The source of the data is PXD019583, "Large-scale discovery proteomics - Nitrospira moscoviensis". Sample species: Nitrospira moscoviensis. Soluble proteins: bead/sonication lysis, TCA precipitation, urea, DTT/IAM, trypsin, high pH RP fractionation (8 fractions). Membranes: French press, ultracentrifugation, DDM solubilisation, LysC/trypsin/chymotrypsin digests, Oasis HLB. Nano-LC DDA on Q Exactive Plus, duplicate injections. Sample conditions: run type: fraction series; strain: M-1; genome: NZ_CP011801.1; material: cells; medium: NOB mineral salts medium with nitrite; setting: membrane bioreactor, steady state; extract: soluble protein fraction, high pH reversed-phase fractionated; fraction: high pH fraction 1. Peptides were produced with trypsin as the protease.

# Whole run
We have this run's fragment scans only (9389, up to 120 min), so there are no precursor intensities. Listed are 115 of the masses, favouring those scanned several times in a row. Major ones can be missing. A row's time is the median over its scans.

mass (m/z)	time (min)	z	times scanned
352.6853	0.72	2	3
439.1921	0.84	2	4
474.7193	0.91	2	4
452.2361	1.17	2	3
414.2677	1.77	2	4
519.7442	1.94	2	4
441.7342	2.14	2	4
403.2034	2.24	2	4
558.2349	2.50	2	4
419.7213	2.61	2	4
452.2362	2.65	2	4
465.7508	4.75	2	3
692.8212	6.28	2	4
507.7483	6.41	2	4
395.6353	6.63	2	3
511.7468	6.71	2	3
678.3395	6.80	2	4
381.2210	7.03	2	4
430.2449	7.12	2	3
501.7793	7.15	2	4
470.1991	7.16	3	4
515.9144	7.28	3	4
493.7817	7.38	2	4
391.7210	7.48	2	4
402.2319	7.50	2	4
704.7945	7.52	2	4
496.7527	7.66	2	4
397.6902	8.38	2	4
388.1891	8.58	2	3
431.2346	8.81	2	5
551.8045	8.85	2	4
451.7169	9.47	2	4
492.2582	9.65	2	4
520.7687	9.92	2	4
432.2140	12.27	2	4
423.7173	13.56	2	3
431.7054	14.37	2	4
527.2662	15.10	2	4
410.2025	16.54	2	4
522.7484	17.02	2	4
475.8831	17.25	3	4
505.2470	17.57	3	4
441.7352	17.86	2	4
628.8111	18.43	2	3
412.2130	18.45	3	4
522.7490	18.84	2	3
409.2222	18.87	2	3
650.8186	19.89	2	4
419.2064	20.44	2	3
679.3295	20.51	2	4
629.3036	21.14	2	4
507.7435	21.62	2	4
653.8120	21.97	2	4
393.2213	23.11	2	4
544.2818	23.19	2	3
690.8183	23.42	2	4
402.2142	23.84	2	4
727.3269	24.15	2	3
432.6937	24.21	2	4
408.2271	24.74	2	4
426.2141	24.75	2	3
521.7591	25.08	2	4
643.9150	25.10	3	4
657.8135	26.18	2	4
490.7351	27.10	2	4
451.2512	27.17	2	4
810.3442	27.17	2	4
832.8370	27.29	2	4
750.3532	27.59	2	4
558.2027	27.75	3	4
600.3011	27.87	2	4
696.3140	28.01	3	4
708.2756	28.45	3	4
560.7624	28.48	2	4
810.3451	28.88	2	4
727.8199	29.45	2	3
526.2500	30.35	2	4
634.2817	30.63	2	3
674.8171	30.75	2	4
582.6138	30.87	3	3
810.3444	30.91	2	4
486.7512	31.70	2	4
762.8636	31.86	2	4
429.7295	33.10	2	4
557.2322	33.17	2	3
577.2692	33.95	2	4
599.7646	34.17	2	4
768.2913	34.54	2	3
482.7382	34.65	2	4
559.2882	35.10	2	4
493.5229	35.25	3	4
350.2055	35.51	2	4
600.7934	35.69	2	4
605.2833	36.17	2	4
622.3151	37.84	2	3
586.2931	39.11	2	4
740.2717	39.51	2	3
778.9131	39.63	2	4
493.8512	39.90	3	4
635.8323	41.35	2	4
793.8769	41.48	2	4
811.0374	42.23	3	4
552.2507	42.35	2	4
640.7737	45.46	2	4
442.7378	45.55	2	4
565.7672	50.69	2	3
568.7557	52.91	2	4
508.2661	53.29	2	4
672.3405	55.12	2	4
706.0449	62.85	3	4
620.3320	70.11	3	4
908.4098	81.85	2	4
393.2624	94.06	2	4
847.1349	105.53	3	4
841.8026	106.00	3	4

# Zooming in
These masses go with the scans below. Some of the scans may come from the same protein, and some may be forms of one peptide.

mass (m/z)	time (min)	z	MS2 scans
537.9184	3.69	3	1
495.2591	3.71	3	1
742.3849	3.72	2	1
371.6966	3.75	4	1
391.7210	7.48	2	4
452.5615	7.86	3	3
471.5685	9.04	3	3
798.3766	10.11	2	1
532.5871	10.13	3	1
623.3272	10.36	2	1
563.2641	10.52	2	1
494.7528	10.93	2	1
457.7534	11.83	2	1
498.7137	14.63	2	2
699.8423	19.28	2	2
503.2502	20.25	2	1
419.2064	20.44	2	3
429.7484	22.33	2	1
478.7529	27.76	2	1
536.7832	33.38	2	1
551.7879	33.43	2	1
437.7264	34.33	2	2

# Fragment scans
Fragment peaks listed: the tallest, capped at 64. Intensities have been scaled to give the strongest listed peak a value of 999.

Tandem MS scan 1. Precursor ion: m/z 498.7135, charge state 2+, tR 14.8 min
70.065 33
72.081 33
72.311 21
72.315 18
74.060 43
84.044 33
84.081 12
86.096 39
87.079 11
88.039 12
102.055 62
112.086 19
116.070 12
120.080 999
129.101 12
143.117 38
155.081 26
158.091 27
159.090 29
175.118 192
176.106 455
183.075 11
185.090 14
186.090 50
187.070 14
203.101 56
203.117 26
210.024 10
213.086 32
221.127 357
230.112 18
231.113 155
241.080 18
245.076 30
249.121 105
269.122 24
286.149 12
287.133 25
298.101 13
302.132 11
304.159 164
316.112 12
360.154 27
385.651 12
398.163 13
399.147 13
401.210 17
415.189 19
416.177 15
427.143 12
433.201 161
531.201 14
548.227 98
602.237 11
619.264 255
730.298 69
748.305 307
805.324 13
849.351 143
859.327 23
Putative peptide: FTEADEER [99%]
Ion assignments: 175.118 y1, 304.159 y2, 433.201 y3, 548.227 y4, 619.264 y5, 748.305 y6, 849.351 y7, 249.121 b2, 158.091 y1-17, 286.149 y2-18, 287.133 y2-17, 415.189 y3-18, 416.177 y3-17, 531.201 y4-17, 602.237 y5-17, 730.298 y6-18, 231.113 b2-18, 360.154 b3-18, 221.127 a2, 187.070 int. AD, 245.076 int. DE, 298.101 int. EAD-18, 302.132 int. TEA, 316.112 int. EAD, 74.060 imm. T, 84.044 imm. E-18, 88.039 imm. D, 102.055 imm. E, 112.086 imm. R-17, 120.080 imm. F

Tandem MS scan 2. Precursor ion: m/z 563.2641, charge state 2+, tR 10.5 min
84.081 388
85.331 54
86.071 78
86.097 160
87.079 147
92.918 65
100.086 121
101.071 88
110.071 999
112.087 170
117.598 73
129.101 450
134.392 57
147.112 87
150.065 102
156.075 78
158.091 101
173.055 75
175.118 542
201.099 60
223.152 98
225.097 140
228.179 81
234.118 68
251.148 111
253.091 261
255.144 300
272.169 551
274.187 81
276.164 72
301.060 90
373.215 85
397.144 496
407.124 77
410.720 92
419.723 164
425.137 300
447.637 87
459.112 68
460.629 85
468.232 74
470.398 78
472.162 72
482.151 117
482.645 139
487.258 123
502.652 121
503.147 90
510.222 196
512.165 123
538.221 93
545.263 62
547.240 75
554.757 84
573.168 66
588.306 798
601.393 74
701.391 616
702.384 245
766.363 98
Putative peptide: GDDHLTNTPR [99%]
Ion assignments: 175.118 y1, 272.169 y2, 373.215 y3, 487.258 y4, 588.306 y5, 701.391 y6, 419.723 y7(2+), 173.055 b2, 425.137 b4, 538.221 b5, 158.091 y1-17, 255.144 y2-17, 410.720 y7-18(2+), 468.232 y8-18(2+), 407.124 b4-18, 397.144 a4, 554.757 precursor-17(2+), 223.152 int. HL-28, 225.097 int. DH-28, 251.148 int. HL, 253.091 int. DH, 86.097 imm. L/I, 110.071 imm. H, 112.087 imm. R-17

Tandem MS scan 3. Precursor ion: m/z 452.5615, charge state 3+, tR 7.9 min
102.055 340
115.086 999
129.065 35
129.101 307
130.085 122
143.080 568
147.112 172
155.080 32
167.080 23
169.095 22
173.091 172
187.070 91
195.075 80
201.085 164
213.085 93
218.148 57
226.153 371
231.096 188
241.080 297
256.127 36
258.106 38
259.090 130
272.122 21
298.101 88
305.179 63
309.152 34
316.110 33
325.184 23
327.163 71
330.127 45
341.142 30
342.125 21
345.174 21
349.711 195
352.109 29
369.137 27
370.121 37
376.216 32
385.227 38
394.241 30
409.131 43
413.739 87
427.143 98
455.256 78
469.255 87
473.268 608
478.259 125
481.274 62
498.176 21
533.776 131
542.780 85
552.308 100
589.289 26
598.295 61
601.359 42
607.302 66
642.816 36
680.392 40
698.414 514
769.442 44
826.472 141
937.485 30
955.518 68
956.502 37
Putative peptide: AAEEEGAPKPASAK [99%]
Ion assignments: 147.112 y1, 218.148 y2, 305.179 y3, 376.216 y4, 473.268 y5, 601.359 y6, 698.414 y7, 349.711 y7(2+), 385.227 y8(2+), 826.472 y9, 413.739 y9(2+), 955.518 y10, 478.259 y10(2+), 542.780 y11(2+), 607.302 y12(2+), 642.816 y13(2+), 143.080 b2, 272.122 b3, 129.101 y1-18, 130.085 y1-17, 455.256 y5-18, 469.255 y10-18(2+), 533.776 y11-18(2+), 598.295 y12-18(2+), 115.086 a2, 129.065 int. GA, 169.095 int. AP, 173.091 int. AE-28, 187.070 int. EG, 201.085 int. AE, 226.153 int. PK, 231.096 int. EE-28, 241.080 int. EE-18, 256.127 int. PAS, 258.106 int. EGA, 259.090 int. EE, 298.101 int. EEG-18, 316.110 int. EEG, 327.163 int. PASA, 330.127 int. AEE, 394.241 int. APKP, 481.274 int. PKPAS, 552.308 int. PKPASA, 102.055 imm. E

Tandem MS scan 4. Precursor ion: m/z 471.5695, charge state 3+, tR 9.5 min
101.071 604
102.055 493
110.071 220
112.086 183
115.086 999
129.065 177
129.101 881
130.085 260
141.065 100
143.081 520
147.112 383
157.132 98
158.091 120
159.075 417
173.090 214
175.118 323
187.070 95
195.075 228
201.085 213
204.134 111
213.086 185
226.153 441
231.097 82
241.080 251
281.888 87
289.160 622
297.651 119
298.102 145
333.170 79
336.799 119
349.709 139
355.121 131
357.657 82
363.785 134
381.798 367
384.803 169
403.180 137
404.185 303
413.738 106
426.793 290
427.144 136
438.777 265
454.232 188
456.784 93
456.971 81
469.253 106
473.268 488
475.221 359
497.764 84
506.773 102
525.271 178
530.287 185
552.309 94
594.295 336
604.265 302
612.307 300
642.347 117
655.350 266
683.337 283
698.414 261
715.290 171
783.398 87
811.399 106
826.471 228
Putative peptide: AAEEE[Carbamidomethyl]GAPKPASAK [30%]
Ion assignments: 147.112 y1, 473.268 y5, 698.414 y7, 349.709 y7(2+), 826.471 y9, 413.738 y9(2+), 506.773 y10(2+), 143.081 b2, 715.290 b7, 129.101 y1-18, 130.085 y1-17, 497.764 y10-18(2+), 115.086 a2, 552.309 int. PKPASA, 102.055 imm. E

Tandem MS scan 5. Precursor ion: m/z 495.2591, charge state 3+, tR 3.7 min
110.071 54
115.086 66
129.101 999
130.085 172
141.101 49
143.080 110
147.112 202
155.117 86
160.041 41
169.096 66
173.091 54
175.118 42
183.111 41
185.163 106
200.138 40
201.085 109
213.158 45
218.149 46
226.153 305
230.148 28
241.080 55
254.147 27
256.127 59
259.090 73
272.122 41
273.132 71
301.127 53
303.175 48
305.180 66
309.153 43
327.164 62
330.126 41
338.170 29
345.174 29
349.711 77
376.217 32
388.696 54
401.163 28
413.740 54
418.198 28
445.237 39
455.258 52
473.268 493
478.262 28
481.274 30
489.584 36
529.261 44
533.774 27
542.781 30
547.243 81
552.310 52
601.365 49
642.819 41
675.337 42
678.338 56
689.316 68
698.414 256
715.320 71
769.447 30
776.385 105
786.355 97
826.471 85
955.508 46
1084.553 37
Compared with scan 3, this peptide measures about 128.09 Da heavier. Recurring here: scan 3's y7, y7(2+), y9, y9(2+), y10, y10(2+), y11(2+) and y13(2+).
Putative peptide: KAAEEEGAPKPASAK [99%]
Ion assignments: 147.112 y1, 218.149 y2, 305.180 y3, 376.217 y4, 473.268 y5, 601.365 y6, 698.414 y7, 349.711 y7(2+), 769.447 y8, 826.471 y9, 413.740 y9(2+), 955.508 y10, 478.262 y10(2+), 1084.553 y11, 542.781 y11(2+), 642.819 y13(2+), 678.338 y14(2+), 200.138 b2, 529.261 b5, 715.320 b7, 786.355 b8, 129.101 y1-18, 130.085 y1-17, 455.258 y5-18, 533.774 y11-18(2+), 183.111 b2-17, 254.147 b3-17, 256.127 b5-18(2+), 489.584 precursor-17(3+), 115.086 int. AA-28, 141.101 int. AP-28, 143.080 int. AA, 169.096 int. AP, 173.091 int. AE-28, 201.085 int. AE, 226.153 int. PK, 241.080 int. EE-18, 259.090 int. EE, 272.122 int. AAE, 327.164 int. PASA, 330.126 int. AEE, 401.163 int. AAEE, 481.274 int. PKPAS, 552.310 int. PKPASA

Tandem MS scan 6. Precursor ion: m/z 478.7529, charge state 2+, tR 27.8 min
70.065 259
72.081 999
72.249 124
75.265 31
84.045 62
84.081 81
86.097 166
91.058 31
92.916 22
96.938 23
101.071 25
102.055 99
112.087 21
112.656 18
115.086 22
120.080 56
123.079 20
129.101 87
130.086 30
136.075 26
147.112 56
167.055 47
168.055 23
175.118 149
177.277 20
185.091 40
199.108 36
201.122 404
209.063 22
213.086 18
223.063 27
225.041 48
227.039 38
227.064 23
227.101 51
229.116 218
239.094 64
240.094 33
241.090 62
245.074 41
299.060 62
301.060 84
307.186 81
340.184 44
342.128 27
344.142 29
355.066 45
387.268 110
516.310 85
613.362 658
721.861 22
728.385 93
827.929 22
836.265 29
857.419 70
Putative peptide: VEDPELVR [98%]
Ion assignments: 175.118 y1, 387.268 y3, 516.310 y4, 613.362 y5, 307.186 y5(2+), 728.385 y6, 229.116 b2, 344.142 b3, 201.122 a2, 185.091 int. DP-28, 199.108 int. PE-28, 213.086 int. DP, 227.064 int. ED-18, 227.101 int. PE, 245.074 int. ED, 340.184 int. PEL, 342.128 int. EDP, 70.065 imm. P, 72.081 imm. V, 84.045 imm. E-18, 86.097 imm. L/I, 102.055 imm. E, 112.087 imm. R-17

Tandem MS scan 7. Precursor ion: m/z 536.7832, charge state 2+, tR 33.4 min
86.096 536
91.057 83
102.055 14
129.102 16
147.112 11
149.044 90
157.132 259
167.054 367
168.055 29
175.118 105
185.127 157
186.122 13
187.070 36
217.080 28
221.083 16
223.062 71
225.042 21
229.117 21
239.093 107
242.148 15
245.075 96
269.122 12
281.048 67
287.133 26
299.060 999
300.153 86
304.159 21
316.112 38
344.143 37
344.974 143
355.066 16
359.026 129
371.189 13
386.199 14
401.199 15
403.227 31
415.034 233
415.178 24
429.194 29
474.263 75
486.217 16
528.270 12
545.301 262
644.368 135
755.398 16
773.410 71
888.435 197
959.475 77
Putative peptide: LADEVAAVER [99%]
Ion assignments: 175.118 y1, 304.159 y2, 403.227 y3, 474.263 y4, 545.301 y5, 644.368 y6, 773.410 y7, 888.435 y8, 959.475 y9, 185.127 b2, 300.153 b3, 429.194 b4, 287.133 y2-17, 386.199 y3-17, 755.398 y7-18, 157.132 a2, 401.199 a4, 187.070 int. AD, 217.080 int. DE-28, 229.117 int. EV, 242.148 int. VAA, 245.075 int. DE, 316.112 int. ADE, 344.143 int. DEV, 371.189 int. EVAA, 415.178 int. ADEV, 86.096 imm. L/I, 102.055 imm. E

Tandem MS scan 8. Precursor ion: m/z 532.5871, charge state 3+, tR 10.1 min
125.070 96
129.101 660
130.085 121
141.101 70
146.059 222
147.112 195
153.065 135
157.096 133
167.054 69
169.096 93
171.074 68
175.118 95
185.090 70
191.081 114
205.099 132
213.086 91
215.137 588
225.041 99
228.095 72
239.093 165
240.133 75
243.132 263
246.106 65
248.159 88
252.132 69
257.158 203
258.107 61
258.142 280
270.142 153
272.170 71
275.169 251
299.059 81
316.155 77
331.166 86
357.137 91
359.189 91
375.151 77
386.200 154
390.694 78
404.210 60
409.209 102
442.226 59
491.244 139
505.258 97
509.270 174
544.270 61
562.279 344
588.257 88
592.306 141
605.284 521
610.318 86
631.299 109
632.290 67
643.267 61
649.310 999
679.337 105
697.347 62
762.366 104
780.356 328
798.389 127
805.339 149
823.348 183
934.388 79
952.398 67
Putative peptide: ETKPATSTMSGTEQK [99%]
Ion assignments: 147.112 y1, 275.169 y2, 404.210 y3, 505.258 y4, 562.279 y5, 649.310 y6, 780.356 y7, 359.189 b3, 129.101 y1-18, 130.085 y1-17, 257.158 y2-18, 258.142 y2-17, 386.200 y3-18, 544.270 y5-18, 631.299 y6-18, 316.155 y6-18(2+), 213.086 b2-18, 509.270 b5-18, 610.318 b6-18, 697.347 b7-18, 798.389 b8-18, 588.257 b12-17(2+), 228.095 int. SGT-18, 246.106 int. SGT, 252.132 int. PAT-18, 270.142 int. PAT

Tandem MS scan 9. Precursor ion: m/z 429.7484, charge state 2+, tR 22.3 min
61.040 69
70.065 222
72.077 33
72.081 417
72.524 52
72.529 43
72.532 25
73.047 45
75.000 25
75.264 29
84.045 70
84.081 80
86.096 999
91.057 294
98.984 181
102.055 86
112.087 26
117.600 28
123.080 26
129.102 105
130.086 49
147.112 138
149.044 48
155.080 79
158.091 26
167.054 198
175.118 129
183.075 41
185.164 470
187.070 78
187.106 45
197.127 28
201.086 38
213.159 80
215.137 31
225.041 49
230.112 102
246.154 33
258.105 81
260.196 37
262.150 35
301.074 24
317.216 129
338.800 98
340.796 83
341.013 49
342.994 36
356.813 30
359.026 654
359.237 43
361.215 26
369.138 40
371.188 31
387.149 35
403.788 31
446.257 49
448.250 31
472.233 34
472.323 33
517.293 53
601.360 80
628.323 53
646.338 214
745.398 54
Putative peptide: LVEAEGLK [99%]
Ion assignments: 147.112 y1, 260.196 y2, 317.216 y3, 446.257 y4, 517.293 y5, 646.338 y6, 745.398 y7, 213.159 b2, 129.102 y1-18, 130.086 y1-17, 628.323 y6-18, 185.164 a2, 183.075 int. EA-18, 187.070 int. EG, 201.086 int. EA, 258.105 int. AEG, 371.188 int. AEGL, 387.149 int. EAEG, 72.081 imm. V, 84.045 imm. E-18, 84.081 imm. K-17, 86.096 imm. L/I, 102.055 imm. E

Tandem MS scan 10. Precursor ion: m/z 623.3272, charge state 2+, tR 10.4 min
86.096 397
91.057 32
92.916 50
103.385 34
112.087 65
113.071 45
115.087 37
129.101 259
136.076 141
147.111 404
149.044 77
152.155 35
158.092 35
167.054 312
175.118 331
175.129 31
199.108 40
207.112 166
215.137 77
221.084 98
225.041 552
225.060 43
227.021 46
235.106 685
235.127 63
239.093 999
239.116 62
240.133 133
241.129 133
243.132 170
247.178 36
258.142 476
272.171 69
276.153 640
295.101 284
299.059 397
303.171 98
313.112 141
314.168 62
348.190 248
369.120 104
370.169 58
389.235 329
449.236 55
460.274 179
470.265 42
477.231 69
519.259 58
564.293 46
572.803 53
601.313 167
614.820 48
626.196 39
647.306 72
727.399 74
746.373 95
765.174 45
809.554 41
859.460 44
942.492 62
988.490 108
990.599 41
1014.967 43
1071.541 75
Putative peptide: TRELVQSQER [99%]
Ion assignments: 175.118 y1, 647.306 y5, 746.373 y6, 859.460 y7, 988.490 y8, 572.803 y9(2+), 727.399 b6, 942.492 b8, 1071.541 b9, 158.092 y1-17, 564.293 y9-17(2+), 241.129 b2-17, 370.169 b3-17, 614.820 precursor-17(2+), 86.096 imm. L/I, 112.087 imm. R-17

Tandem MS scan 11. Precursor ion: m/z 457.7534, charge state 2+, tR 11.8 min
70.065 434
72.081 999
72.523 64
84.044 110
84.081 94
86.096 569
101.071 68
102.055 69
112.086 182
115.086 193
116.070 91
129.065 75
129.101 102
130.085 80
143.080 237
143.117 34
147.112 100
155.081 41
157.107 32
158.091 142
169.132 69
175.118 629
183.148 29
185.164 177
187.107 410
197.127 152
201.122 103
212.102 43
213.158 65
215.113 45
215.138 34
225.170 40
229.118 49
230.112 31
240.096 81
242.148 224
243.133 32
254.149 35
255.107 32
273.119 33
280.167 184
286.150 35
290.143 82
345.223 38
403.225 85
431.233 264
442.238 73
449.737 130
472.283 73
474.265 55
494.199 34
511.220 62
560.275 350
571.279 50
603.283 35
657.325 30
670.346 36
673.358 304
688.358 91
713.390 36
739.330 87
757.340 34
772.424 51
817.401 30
Putative peptide: AAVIEGAQR [99%]
Ion assignments: 175.118 y1, 431.233 y4, 560.275 y5, 673.358 y6, 772.424 y7, 143.080 b2, 242.148 b3, 157.107 y1-18, 158.091 y1-17, 286.150 y2-17, 115.086 a2, 129.065 int. GA, 185.164 int. VI-28, 213.158 int. VI, 215.138 int. IE-28, 243.133 int. IE, 72.081 imm. V, 84.044 imm. E-18, 86.096 imm. L/I, 101.071 imm. Q, 102.055 imm. E, 112.086 imm. R-17

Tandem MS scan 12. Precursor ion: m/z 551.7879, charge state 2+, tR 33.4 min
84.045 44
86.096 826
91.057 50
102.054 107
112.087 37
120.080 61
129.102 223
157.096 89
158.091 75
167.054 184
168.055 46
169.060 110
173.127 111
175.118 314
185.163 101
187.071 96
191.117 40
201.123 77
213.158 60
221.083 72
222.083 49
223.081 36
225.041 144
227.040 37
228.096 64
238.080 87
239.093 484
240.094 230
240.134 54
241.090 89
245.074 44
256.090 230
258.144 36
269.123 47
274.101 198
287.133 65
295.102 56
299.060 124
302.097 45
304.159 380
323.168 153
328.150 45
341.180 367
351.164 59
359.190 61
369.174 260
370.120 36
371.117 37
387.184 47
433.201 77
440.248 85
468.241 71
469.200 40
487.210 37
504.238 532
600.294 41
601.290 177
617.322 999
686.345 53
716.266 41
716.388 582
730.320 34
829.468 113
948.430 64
Putative peptide: EGSLVIAEER [99%]
Ion assignments: 175.118 y1, 304.159 y2, 433.201 y3, 504.238 y4, 617.322 y5, 716.388 y6, 829.468 y7, 187.071 b2, 274.101 b3, 387.184 b4, 158.091 y1-17, 287.133 y2-17, 487.210 y4-17, 600.294 y5-17, 169.060 b2-18, 256.090 b3-18, 369.174 b4-18, 468.241 b5-18, 102.054 a1, 359.190 a4, 173.127 int. SL-28, 185.163 int. LV-28, 201.123 int. SL, 213.158 int. LV, 240.134 int. GSL-18, 258.144 int. GSL, 84.045 imm. E-18, 86.096 imm. L/I, 112.087 imm. R-17

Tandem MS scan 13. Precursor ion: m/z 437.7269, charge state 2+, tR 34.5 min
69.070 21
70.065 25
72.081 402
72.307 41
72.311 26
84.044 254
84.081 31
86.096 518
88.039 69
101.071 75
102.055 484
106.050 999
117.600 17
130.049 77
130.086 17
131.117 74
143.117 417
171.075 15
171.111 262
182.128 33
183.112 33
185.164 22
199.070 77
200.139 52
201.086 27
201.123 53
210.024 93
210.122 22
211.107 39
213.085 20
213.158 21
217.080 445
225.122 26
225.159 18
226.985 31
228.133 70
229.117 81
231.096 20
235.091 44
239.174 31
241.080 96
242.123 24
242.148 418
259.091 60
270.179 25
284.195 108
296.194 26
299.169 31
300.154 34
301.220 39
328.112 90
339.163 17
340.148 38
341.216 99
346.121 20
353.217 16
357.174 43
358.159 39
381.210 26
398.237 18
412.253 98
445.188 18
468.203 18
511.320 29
Putative peptide: AVIQVEES [98%]
Ion assignments: 106.050 y1, 235.091 y2, 171.111 b2, 284.195 b3, 412.253 b4, 511.320 b5, 88.039 y1-18, 217.080 y2-18, 346.121 y3-18, 445.188 y4-18, 143.117 a2, 185.164 int. VI-28, 200.139 int. QV-28, 201.123 int. VE-28, 211.107 int. VE-18, 213.158 int. VI, 228.133 int. QV, 229.117 int. VE, 231.096 int. EE-28, 241.080 int. EE-18, 242.148 int. IQ, 259.091 int. EE, 339.163 int. QVE-18, 340.148 int. VEE-18, 341.216 int. VIQ, 357.174 int. QVE, 358.159 int. VEE, 72.081 imm. V, 84.044 imm. E-18, 86.096 imm. L/I, 101.071 imm. Q, 102.055 imm. E

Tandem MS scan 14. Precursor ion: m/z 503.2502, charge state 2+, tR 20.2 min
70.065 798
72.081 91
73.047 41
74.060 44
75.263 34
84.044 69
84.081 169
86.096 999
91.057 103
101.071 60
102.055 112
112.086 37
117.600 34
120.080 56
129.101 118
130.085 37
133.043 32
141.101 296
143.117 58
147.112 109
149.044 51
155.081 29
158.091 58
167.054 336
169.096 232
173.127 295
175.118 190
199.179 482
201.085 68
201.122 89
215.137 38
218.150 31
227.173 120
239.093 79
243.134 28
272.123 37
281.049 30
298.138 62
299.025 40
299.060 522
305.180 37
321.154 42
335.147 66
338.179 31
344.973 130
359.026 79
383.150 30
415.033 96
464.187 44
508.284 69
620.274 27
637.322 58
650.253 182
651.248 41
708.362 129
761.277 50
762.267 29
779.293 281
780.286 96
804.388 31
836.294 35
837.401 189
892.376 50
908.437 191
Putative peptide: PAEAEAVYR [99%]
Ion assignments: 175.118 y1, 338.179 y2, 508.284 y4, 637.322 y5, 708.362 y6, 837.401 y7, 908.437 y8, 169.096 b2, 298.138 b3, 158.091 y1-17, 321.154 y2-17, 141.101 a2, 272.123 int. AEA, 70.065 imm. P, 72.081 imm. V, 84.044 imm. E-18, 102.055 imm. E, 112.086 imm. R-17

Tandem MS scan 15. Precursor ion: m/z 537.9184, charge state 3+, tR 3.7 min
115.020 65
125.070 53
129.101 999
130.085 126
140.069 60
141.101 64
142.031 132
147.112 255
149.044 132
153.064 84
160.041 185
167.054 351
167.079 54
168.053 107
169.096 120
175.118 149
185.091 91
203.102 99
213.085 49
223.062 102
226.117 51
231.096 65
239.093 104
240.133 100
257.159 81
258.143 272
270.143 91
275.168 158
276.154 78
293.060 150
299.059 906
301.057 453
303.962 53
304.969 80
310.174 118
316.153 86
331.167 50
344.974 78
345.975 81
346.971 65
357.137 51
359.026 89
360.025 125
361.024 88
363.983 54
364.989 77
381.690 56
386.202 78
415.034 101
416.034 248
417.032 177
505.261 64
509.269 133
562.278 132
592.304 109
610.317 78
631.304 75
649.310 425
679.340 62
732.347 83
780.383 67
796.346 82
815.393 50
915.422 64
Against scan 8, this peptide measures about 15.99 Da heavier. The peaks in common include that scan's y1, y2, y4, y5 and y6. Shifted by that mass: scan 8's y7 to 796.346.
Putative peptide: ETKPATSTM[Oxidation]SGTEQK [99%]
Ion assignments: 147.112 y1, 275.168 y2, 505.261 y4, 562.278 y5, 649.310 y6, 796.346 y7, 231.096 b2, 129.101 y1-18, 130.085 y1-17, 257.159 y2-18, 258.143 y2-17, 386.202 y3-18, 631.304 y6-18, 316.153 y6-18(2+), 732.347 y7-64, 213.085 b2-18, 509.269 b5-18, 610.317 b6-18, 203.102 a2, 270.143 int. PAT

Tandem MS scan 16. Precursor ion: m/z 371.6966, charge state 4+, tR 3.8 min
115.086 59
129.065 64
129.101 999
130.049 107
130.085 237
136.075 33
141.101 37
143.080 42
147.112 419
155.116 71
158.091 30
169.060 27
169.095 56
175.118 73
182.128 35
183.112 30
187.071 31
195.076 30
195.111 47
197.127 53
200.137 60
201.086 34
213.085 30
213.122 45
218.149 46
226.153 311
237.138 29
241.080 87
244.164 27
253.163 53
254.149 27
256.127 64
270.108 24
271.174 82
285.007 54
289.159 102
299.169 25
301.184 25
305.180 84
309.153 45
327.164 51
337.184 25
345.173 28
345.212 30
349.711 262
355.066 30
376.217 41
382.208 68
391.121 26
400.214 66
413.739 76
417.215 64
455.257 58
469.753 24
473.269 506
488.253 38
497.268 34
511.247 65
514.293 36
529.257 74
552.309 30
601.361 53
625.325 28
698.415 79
The same neutral mass as scan 5, at another charge and at about the same time. The peaks in common include that scan's y2, y3, y4, y5, y6, y7, y7(2+) and y9(2+).
Putative peptide: KAAEEEGAPKPASAK [99%]
Ion assignments: 147.112 y1, 218.149 y2, 305.180 y3, 376.217 y4, 473.269 y5, 237.138 y5(2+), 601.361 y6, 301.184 y6(2+), 698.415 y7, 349.711 y7(2+), 413.739 y9(2+), 200.137 b2, 271.174 b3, 400.214 b4, 529.257 b5, 129.101 y1-18, 130.085 y1-17, 455.257 y5-18, 182.128 b2-18, 183.112 b2-17, 253.163 b3-18, 254.149 b3-17, 382.208 b4-18, 511.247 b5-18, 256.127 b5-18(2+), 115.086 int. AA-28, 129.065 int. GA, 141.101 int. AP-28, 143.080 int. AA, 169.060 int. EG-18, 169.095 int. AP, 187.071 int. EG, 201.086 int. AE, 226.153 int. PK, 327.164 int. PASA, 552.309 int. PKPASA

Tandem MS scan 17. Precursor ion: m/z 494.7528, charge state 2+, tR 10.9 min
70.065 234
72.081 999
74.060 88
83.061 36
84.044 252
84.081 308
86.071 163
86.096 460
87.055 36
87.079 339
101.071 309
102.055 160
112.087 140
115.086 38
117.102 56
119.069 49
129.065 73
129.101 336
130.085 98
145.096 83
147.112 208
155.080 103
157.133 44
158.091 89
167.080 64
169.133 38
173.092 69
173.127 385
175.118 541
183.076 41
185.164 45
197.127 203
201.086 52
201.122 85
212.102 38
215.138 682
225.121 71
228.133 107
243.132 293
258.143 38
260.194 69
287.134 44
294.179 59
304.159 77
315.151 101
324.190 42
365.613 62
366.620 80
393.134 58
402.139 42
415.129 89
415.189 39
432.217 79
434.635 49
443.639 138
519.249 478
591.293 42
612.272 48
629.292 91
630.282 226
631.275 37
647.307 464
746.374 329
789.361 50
Compared with scan 10, this peptide measures about 257.15 Da lighter. Recurring here: scan 10's y1, y5 and y6.
Putative peptide: ELVQSQER [99%]
Ion assignments: 175.118 y1, 304.159 y2, 432.217 y3, 519.249 y4, 647.307 y5, 746.374 y6, 243.132 b2, 158.091 y1-17, 287.134 y2-17, 415.189 y3-17, 629.292 y5-18, 630.282 y5-17, 315.151 y5-18(2+), 225.121 b2-18, 324.190 b3-18, 102.055 a1, 215.138 a2, 228.133 int. VQ, 72.081 imm. V, 84.044 imm. E-18, 86.096 imm. L/I, 101.071 imm. Q, 112.087 imm. R-17

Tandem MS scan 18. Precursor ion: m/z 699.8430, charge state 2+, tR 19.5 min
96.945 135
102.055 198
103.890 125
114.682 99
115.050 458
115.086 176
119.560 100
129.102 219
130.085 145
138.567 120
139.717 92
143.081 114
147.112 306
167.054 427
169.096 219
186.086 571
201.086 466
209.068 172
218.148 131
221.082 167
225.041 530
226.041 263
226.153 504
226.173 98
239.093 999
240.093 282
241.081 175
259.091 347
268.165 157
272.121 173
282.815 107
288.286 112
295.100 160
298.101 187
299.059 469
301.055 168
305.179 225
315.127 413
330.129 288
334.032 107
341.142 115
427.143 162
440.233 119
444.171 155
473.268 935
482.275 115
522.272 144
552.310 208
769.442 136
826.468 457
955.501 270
Compared with scan 3, the neutral mass is about 43.01 Da heavier. Recurring here: scan 3's y1, y2, y3, y5, y9 and y10. Moved by the same mass: scan 3's b2 to 186.086, b3 to 315.127.
Putative peptide: [Carbamyl]-AAEEEGAPKPASAK [85%]
Ion assignments: 147.112 y1, 218.148 y2, 305.179 y3, 473.268 y5, 769.442 y8, 826.468 y9, 955.501 y10, 115.050 b1, 186.086 b2, 315.127 b3, 444.171 b4, 129.102 y1-18, 130.085 y1-17, 330.129 int. AEE, 552.310 int. PKPASA, 102.055 imm. E

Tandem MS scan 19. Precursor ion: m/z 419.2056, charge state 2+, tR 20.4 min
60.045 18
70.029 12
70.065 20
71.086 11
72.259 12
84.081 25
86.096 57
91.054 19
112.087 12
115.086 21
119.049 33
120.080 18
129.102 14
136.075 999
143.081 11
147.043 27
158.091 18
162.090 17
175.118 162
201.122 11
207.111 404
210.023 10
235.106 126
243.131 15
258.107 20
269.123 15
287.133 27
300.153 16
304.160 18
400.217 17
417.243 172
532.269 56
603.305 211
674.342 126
Putative peptide: YAADLER [99%]
Ion assignments: 175.118 y1, 304.160 y2, 417.243 y3, 532.269 y4, 603.305 y5, 674.342 y6, 235.106 b2, 158.091 y1-17, 287.133 y2-17, 400.217 y3-17, 207.111 a2, 115.086 int. AA-28, 143.081 int. AA, 243.131 int. LE, 258.107 int. AAD, 300.153 int. ADL, 86.096 imm. L/I, 112.087 imm. R-17, 136.075 imm. Y

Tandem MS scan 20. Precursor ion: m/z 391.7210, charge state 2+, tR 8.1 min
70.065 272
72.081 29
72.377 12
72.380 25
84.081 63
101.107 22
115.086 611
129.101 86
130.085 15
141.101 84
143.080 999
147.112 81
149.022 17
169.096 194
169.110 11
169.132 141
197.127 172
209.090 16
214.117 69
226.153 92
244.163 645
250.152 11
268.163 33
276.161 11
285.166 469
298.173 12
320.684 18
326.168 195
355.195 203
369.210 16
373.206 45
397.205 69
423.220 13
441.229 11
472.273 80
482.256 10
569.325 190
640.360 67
Putative peptide: AAAPVEPK [99%]
Ion assignments: 147.112 y1, 244.163 y2, 373.206 y3, 472.273 y4, 569.325 y5, 285.166 y5(2+), 640.360 y6, 320.684 y6(2+), 143.080 b2, 214.117 b3, 129.101 y1-18, 130.085 y1-17, 226.153 y2-18, 355.195 y3-18, 276.161 y5-18(2+), 115.086 a2, 141.101 int. AP-28, 169.096 int. AP, 169.132 int. PV-28, 197.127 int. PV, 268.163 int. APV, 326.168 int. PVE, 397.205 int. APVE, 423.220 int. PVEP, 70.065 imm. P, 72.081 imm. V, 84.081 imm. K-17, 101.107 imm. K

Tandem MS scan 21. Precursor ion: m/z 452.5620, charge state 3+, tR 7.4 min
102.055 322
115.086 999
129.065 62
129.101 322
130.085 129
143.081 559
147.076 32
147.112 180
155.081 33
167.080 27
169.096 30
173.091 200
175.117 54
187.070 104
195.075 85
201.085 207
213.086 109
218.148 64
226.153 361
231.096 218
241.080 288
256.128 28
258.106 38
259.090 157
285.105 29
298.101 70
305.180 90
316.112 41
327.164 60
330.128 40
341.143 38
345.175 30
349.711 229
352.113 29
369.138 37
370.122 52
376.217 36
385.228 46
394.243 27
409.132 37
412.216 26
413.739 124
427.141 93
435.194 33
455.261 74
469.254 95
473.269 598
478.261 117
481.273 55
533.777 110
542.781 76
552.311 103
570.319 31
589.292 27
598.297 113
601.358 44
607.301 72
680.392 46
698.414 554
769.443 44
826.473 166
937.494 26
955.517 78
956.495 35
The same precursor as scan 3 and at about the same time. Recurring here: that scan's y7(2+), y8(2+), y9, y9(2+), y10, y10(2+), y11(2+) and y12(2+).
Putative peptide: AAEEEGAPKPASAK [99%]
Ion assignments: 147.112 y1, 218.148 y2, 305.180 y3, 376.217 y4, 473.269 y5, 601.358 y6, 698.414 y7, 349.711 y7(2+), 385.228 y8(2+), 826.473 y9, 413.739 y9(2+), 955.517 y10, 478.261 y10(2+), 542.781 y11(2+), 607.301 y12(2+), 143.081 b2, 129.101 y1-18, 130.085 y1-17, 455.261 y5-18, 469.254 y10-18(2+), 533.777 y11-18(2+), 598.297 y12-18(2+), 115.086 a2, 129.065 int. GA, 169.096 int. AP, 173.091 int. AE-28, 187.070 int. EG, 201.085 int. AE, 226.153 int. PK, 231.096 int. EE-28, 241.080 int. EE-18, 256.128 int. PAS, 258.106 int. EGA, 259.090 int. EE, 298.101 int. EEG-18, 316.112 int. EEG, 327.164 int. PASA, 330.128 int. AEE, 394.243 int. APKP, 481.273 int. PKPAS, 552.311 int. PKPASA, 102.055 imm. E

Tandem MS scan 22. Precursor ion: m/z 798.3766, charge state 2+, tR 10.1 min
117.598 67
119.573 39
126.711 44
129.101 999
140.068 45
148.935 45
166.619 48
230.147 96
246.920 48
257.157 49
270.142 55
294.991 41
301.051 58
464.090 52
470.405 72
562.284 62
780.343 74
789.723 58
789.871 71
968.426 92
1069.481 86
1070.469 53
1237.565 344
Putative peptide: ETKPATSTMSGTEQK [90%]
Ion assignments: 562.284 y5, 780.343 y7, 968.426 y9, 1069.481 y10, 1237.565 y12, 129.101 y1-18, 257.157 y2-18, 789.871 precursor-17(2+), 270.142 int. PAT

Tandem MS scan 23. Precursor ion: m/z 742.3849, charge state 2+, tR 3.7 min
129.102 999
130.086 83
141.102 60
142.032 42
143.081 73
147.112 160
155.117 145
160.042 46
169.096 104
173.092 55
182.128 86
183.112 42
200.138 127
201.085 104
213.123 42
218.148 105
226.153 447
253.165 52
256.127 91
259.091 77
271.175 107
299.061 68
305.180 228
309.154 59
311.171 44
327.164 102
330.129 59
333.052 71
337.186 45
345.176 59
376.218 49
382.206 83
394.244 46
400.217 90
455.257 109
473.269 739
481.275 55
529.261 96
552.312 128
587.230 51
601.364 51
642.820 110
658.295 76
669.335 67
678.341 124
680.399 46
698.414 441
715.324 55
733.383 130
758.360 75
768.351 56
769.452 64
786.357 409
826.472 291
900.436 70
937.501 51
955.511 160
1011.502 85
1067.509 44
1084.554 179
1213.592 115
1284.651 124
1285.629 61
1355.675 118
Same neutral mass as scan 5, at another charge and at about the same time. Recurring here: scan 5's y6, y7, y8, y9, y10, y11, y13(2+) and y14(2+).
Putative peptide: KAAEEEGAPKPASAK [99%]
Ion assignments: 147.112 y1, 218.148 y2, 305.180 y3, 376.218 y4, 473.269 y5, 601.364 y6, 698.414 y7, 769.452 y8, 826.472 y9, 955.511 y10, 1084.554 y11, 1213.592 y12, 642.820 y13(2+), 1355.675 y14, 678.341 y14(2+), 200.138 b2, 271.175 b3, 400.217 b4, 529.261 b5, 658.295 b6, 715.324 b7, 786.357 b8, 1011.502 b10, 669.335 b14(2+), 129.102 y1-18, 130.086 y1-17, 455.257 y5-18, 680.399 y7-18, 937.501 y10-18, 182.128 b2-18, 183.112 b2-17, 253.165 b3-18, 382.206 b4-18, 768.351 b8-18, 758.360 a8, 733.383 precursor-18(2+), 141.102 int. AP-28, 143.081 int. AA, 169.096 int. AP, 173.092 int. AE-28, 201.085 int. AE, 226.153 int. PK, 256.127 int. PAS, 259.091 int. EE, 327.164 int. PASA, 330.129 int. AEE, 394.244 int. APKP, 481.275 int. PKPAS, 552.312 int. PKPASA

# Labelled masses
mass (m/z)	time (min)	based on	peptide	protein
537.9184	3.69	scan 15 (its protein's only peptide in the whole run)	ETKPATSTM[Oxidation]SGTEQK	Uncharacterized protein (A0A0K2G9G8) (rests on one peptide)
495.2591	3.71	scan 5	KAAEEEGAPKPASAK	Uncharacterized protein (A0A0K2GA63)
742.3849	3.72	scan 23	KAAEEEGAPKPASAK	Uncharacterized protein (A0A0K2GA63)
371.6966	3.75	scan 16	KAAEEEGAPKPASAK	Uncharacterized protein (A0A0K2GA63)
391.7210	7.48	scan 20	AAAPVEPK	Uncharacterized protein (A0A0K2GA63)
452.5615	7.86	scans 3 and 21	AAEEEGAPKPASAK	Uncharacterized protein (A0A0K2GA63)
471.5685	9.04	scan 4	AAEEE[Carbamidomethyl]GAPKPASAK (only a guess)	Uncharacterized protein (A0A0K2GA63), if the peptide is right
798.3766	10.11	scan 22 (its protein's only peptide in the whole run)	ETKPATSTMSGTEQK	Uncharacterized protein (A0A0K2G9G8) (rests on one peptide)
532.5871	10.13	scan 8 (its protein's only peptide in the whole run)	ETKPATSTMSGTEQK	Uncharacterized protein (A0A0K2G9G8) (rests on one peptide)
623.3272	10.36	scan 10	TRELVQSQER	Putative Histidine kinase family (A0A0K2GER9)
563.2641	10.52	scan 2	GDDHLTNTPR	gltX
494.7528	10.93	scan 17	ELVQSQER	Putative Histidine kinase family (A0A0K2GER9)
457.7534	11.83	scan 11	AAVIEGAQR	ftsH
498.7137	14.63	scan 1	FTEADEER	Peptidase M48 domain-containing protein (A0A0K2G986)
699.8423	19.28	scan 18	[Carbamyl]-AAEEEGAPKPASAK	Uncharacterized protein (A0A0K2GA63)
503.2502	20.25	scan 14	PAEAEAVYR	Uncharacterized protein (A0A0K2GJT0)
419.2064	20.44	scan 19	YAADLER	Peptidase M48 domain-containing protein (A0A0K2G986)
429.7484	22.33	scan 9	LVEAEGLK	gltX
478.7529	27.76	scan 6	VEDPELVR	ftsH
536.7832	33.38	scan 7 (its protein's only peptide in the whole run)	LADEVAAVER	cbbE (rests on one peptide)
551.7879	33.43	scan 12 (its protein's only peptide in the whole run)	EGSLVIAEER	SpoVT-AbrB domain-containing protein (A0A0K2GF10) (rests on one peptide)
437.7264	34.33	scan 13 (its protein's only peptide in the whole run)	AVIQVEES	rpmF (rests on one peptide)

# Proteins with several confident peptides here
- Scans 1 and 19: 2 peptides of Peptidase M48 domain-containing protein (NITMOv2_1069, A0A0K2G986). These scans cover residues 56-63 and 279-285 of its 420 residues.
- Scans 2 and 9: 2 peptides of Glutamate--tRNA ligase (gltX, A0A0K2GIC9). These scans cover residues 200-209 and 417-424 of its 471 residues.
- Scans 3, 5, 16, 18, 20, 21 and 23: 3 peptides of Uncharacterized protein (NITMOv2_1336, A0A0K2GA63). These scans cover residues 76-98 of its 153 residues. Scan 4 may belong here too.
- Scans 6 and 11: 2 peptides of ATP-dependent zinc metalloprotease FtsH (ftsH, A0A0K2GHB2). These scans cover residues 80-87 and 574-582 of its 601 residues.
- Scans 10 and 17: 2 peptides of Putative Histidine kinase family (NITMOv2_2701, A0A0K2GER9). These scans cover residues 271-280 of its 685 residues.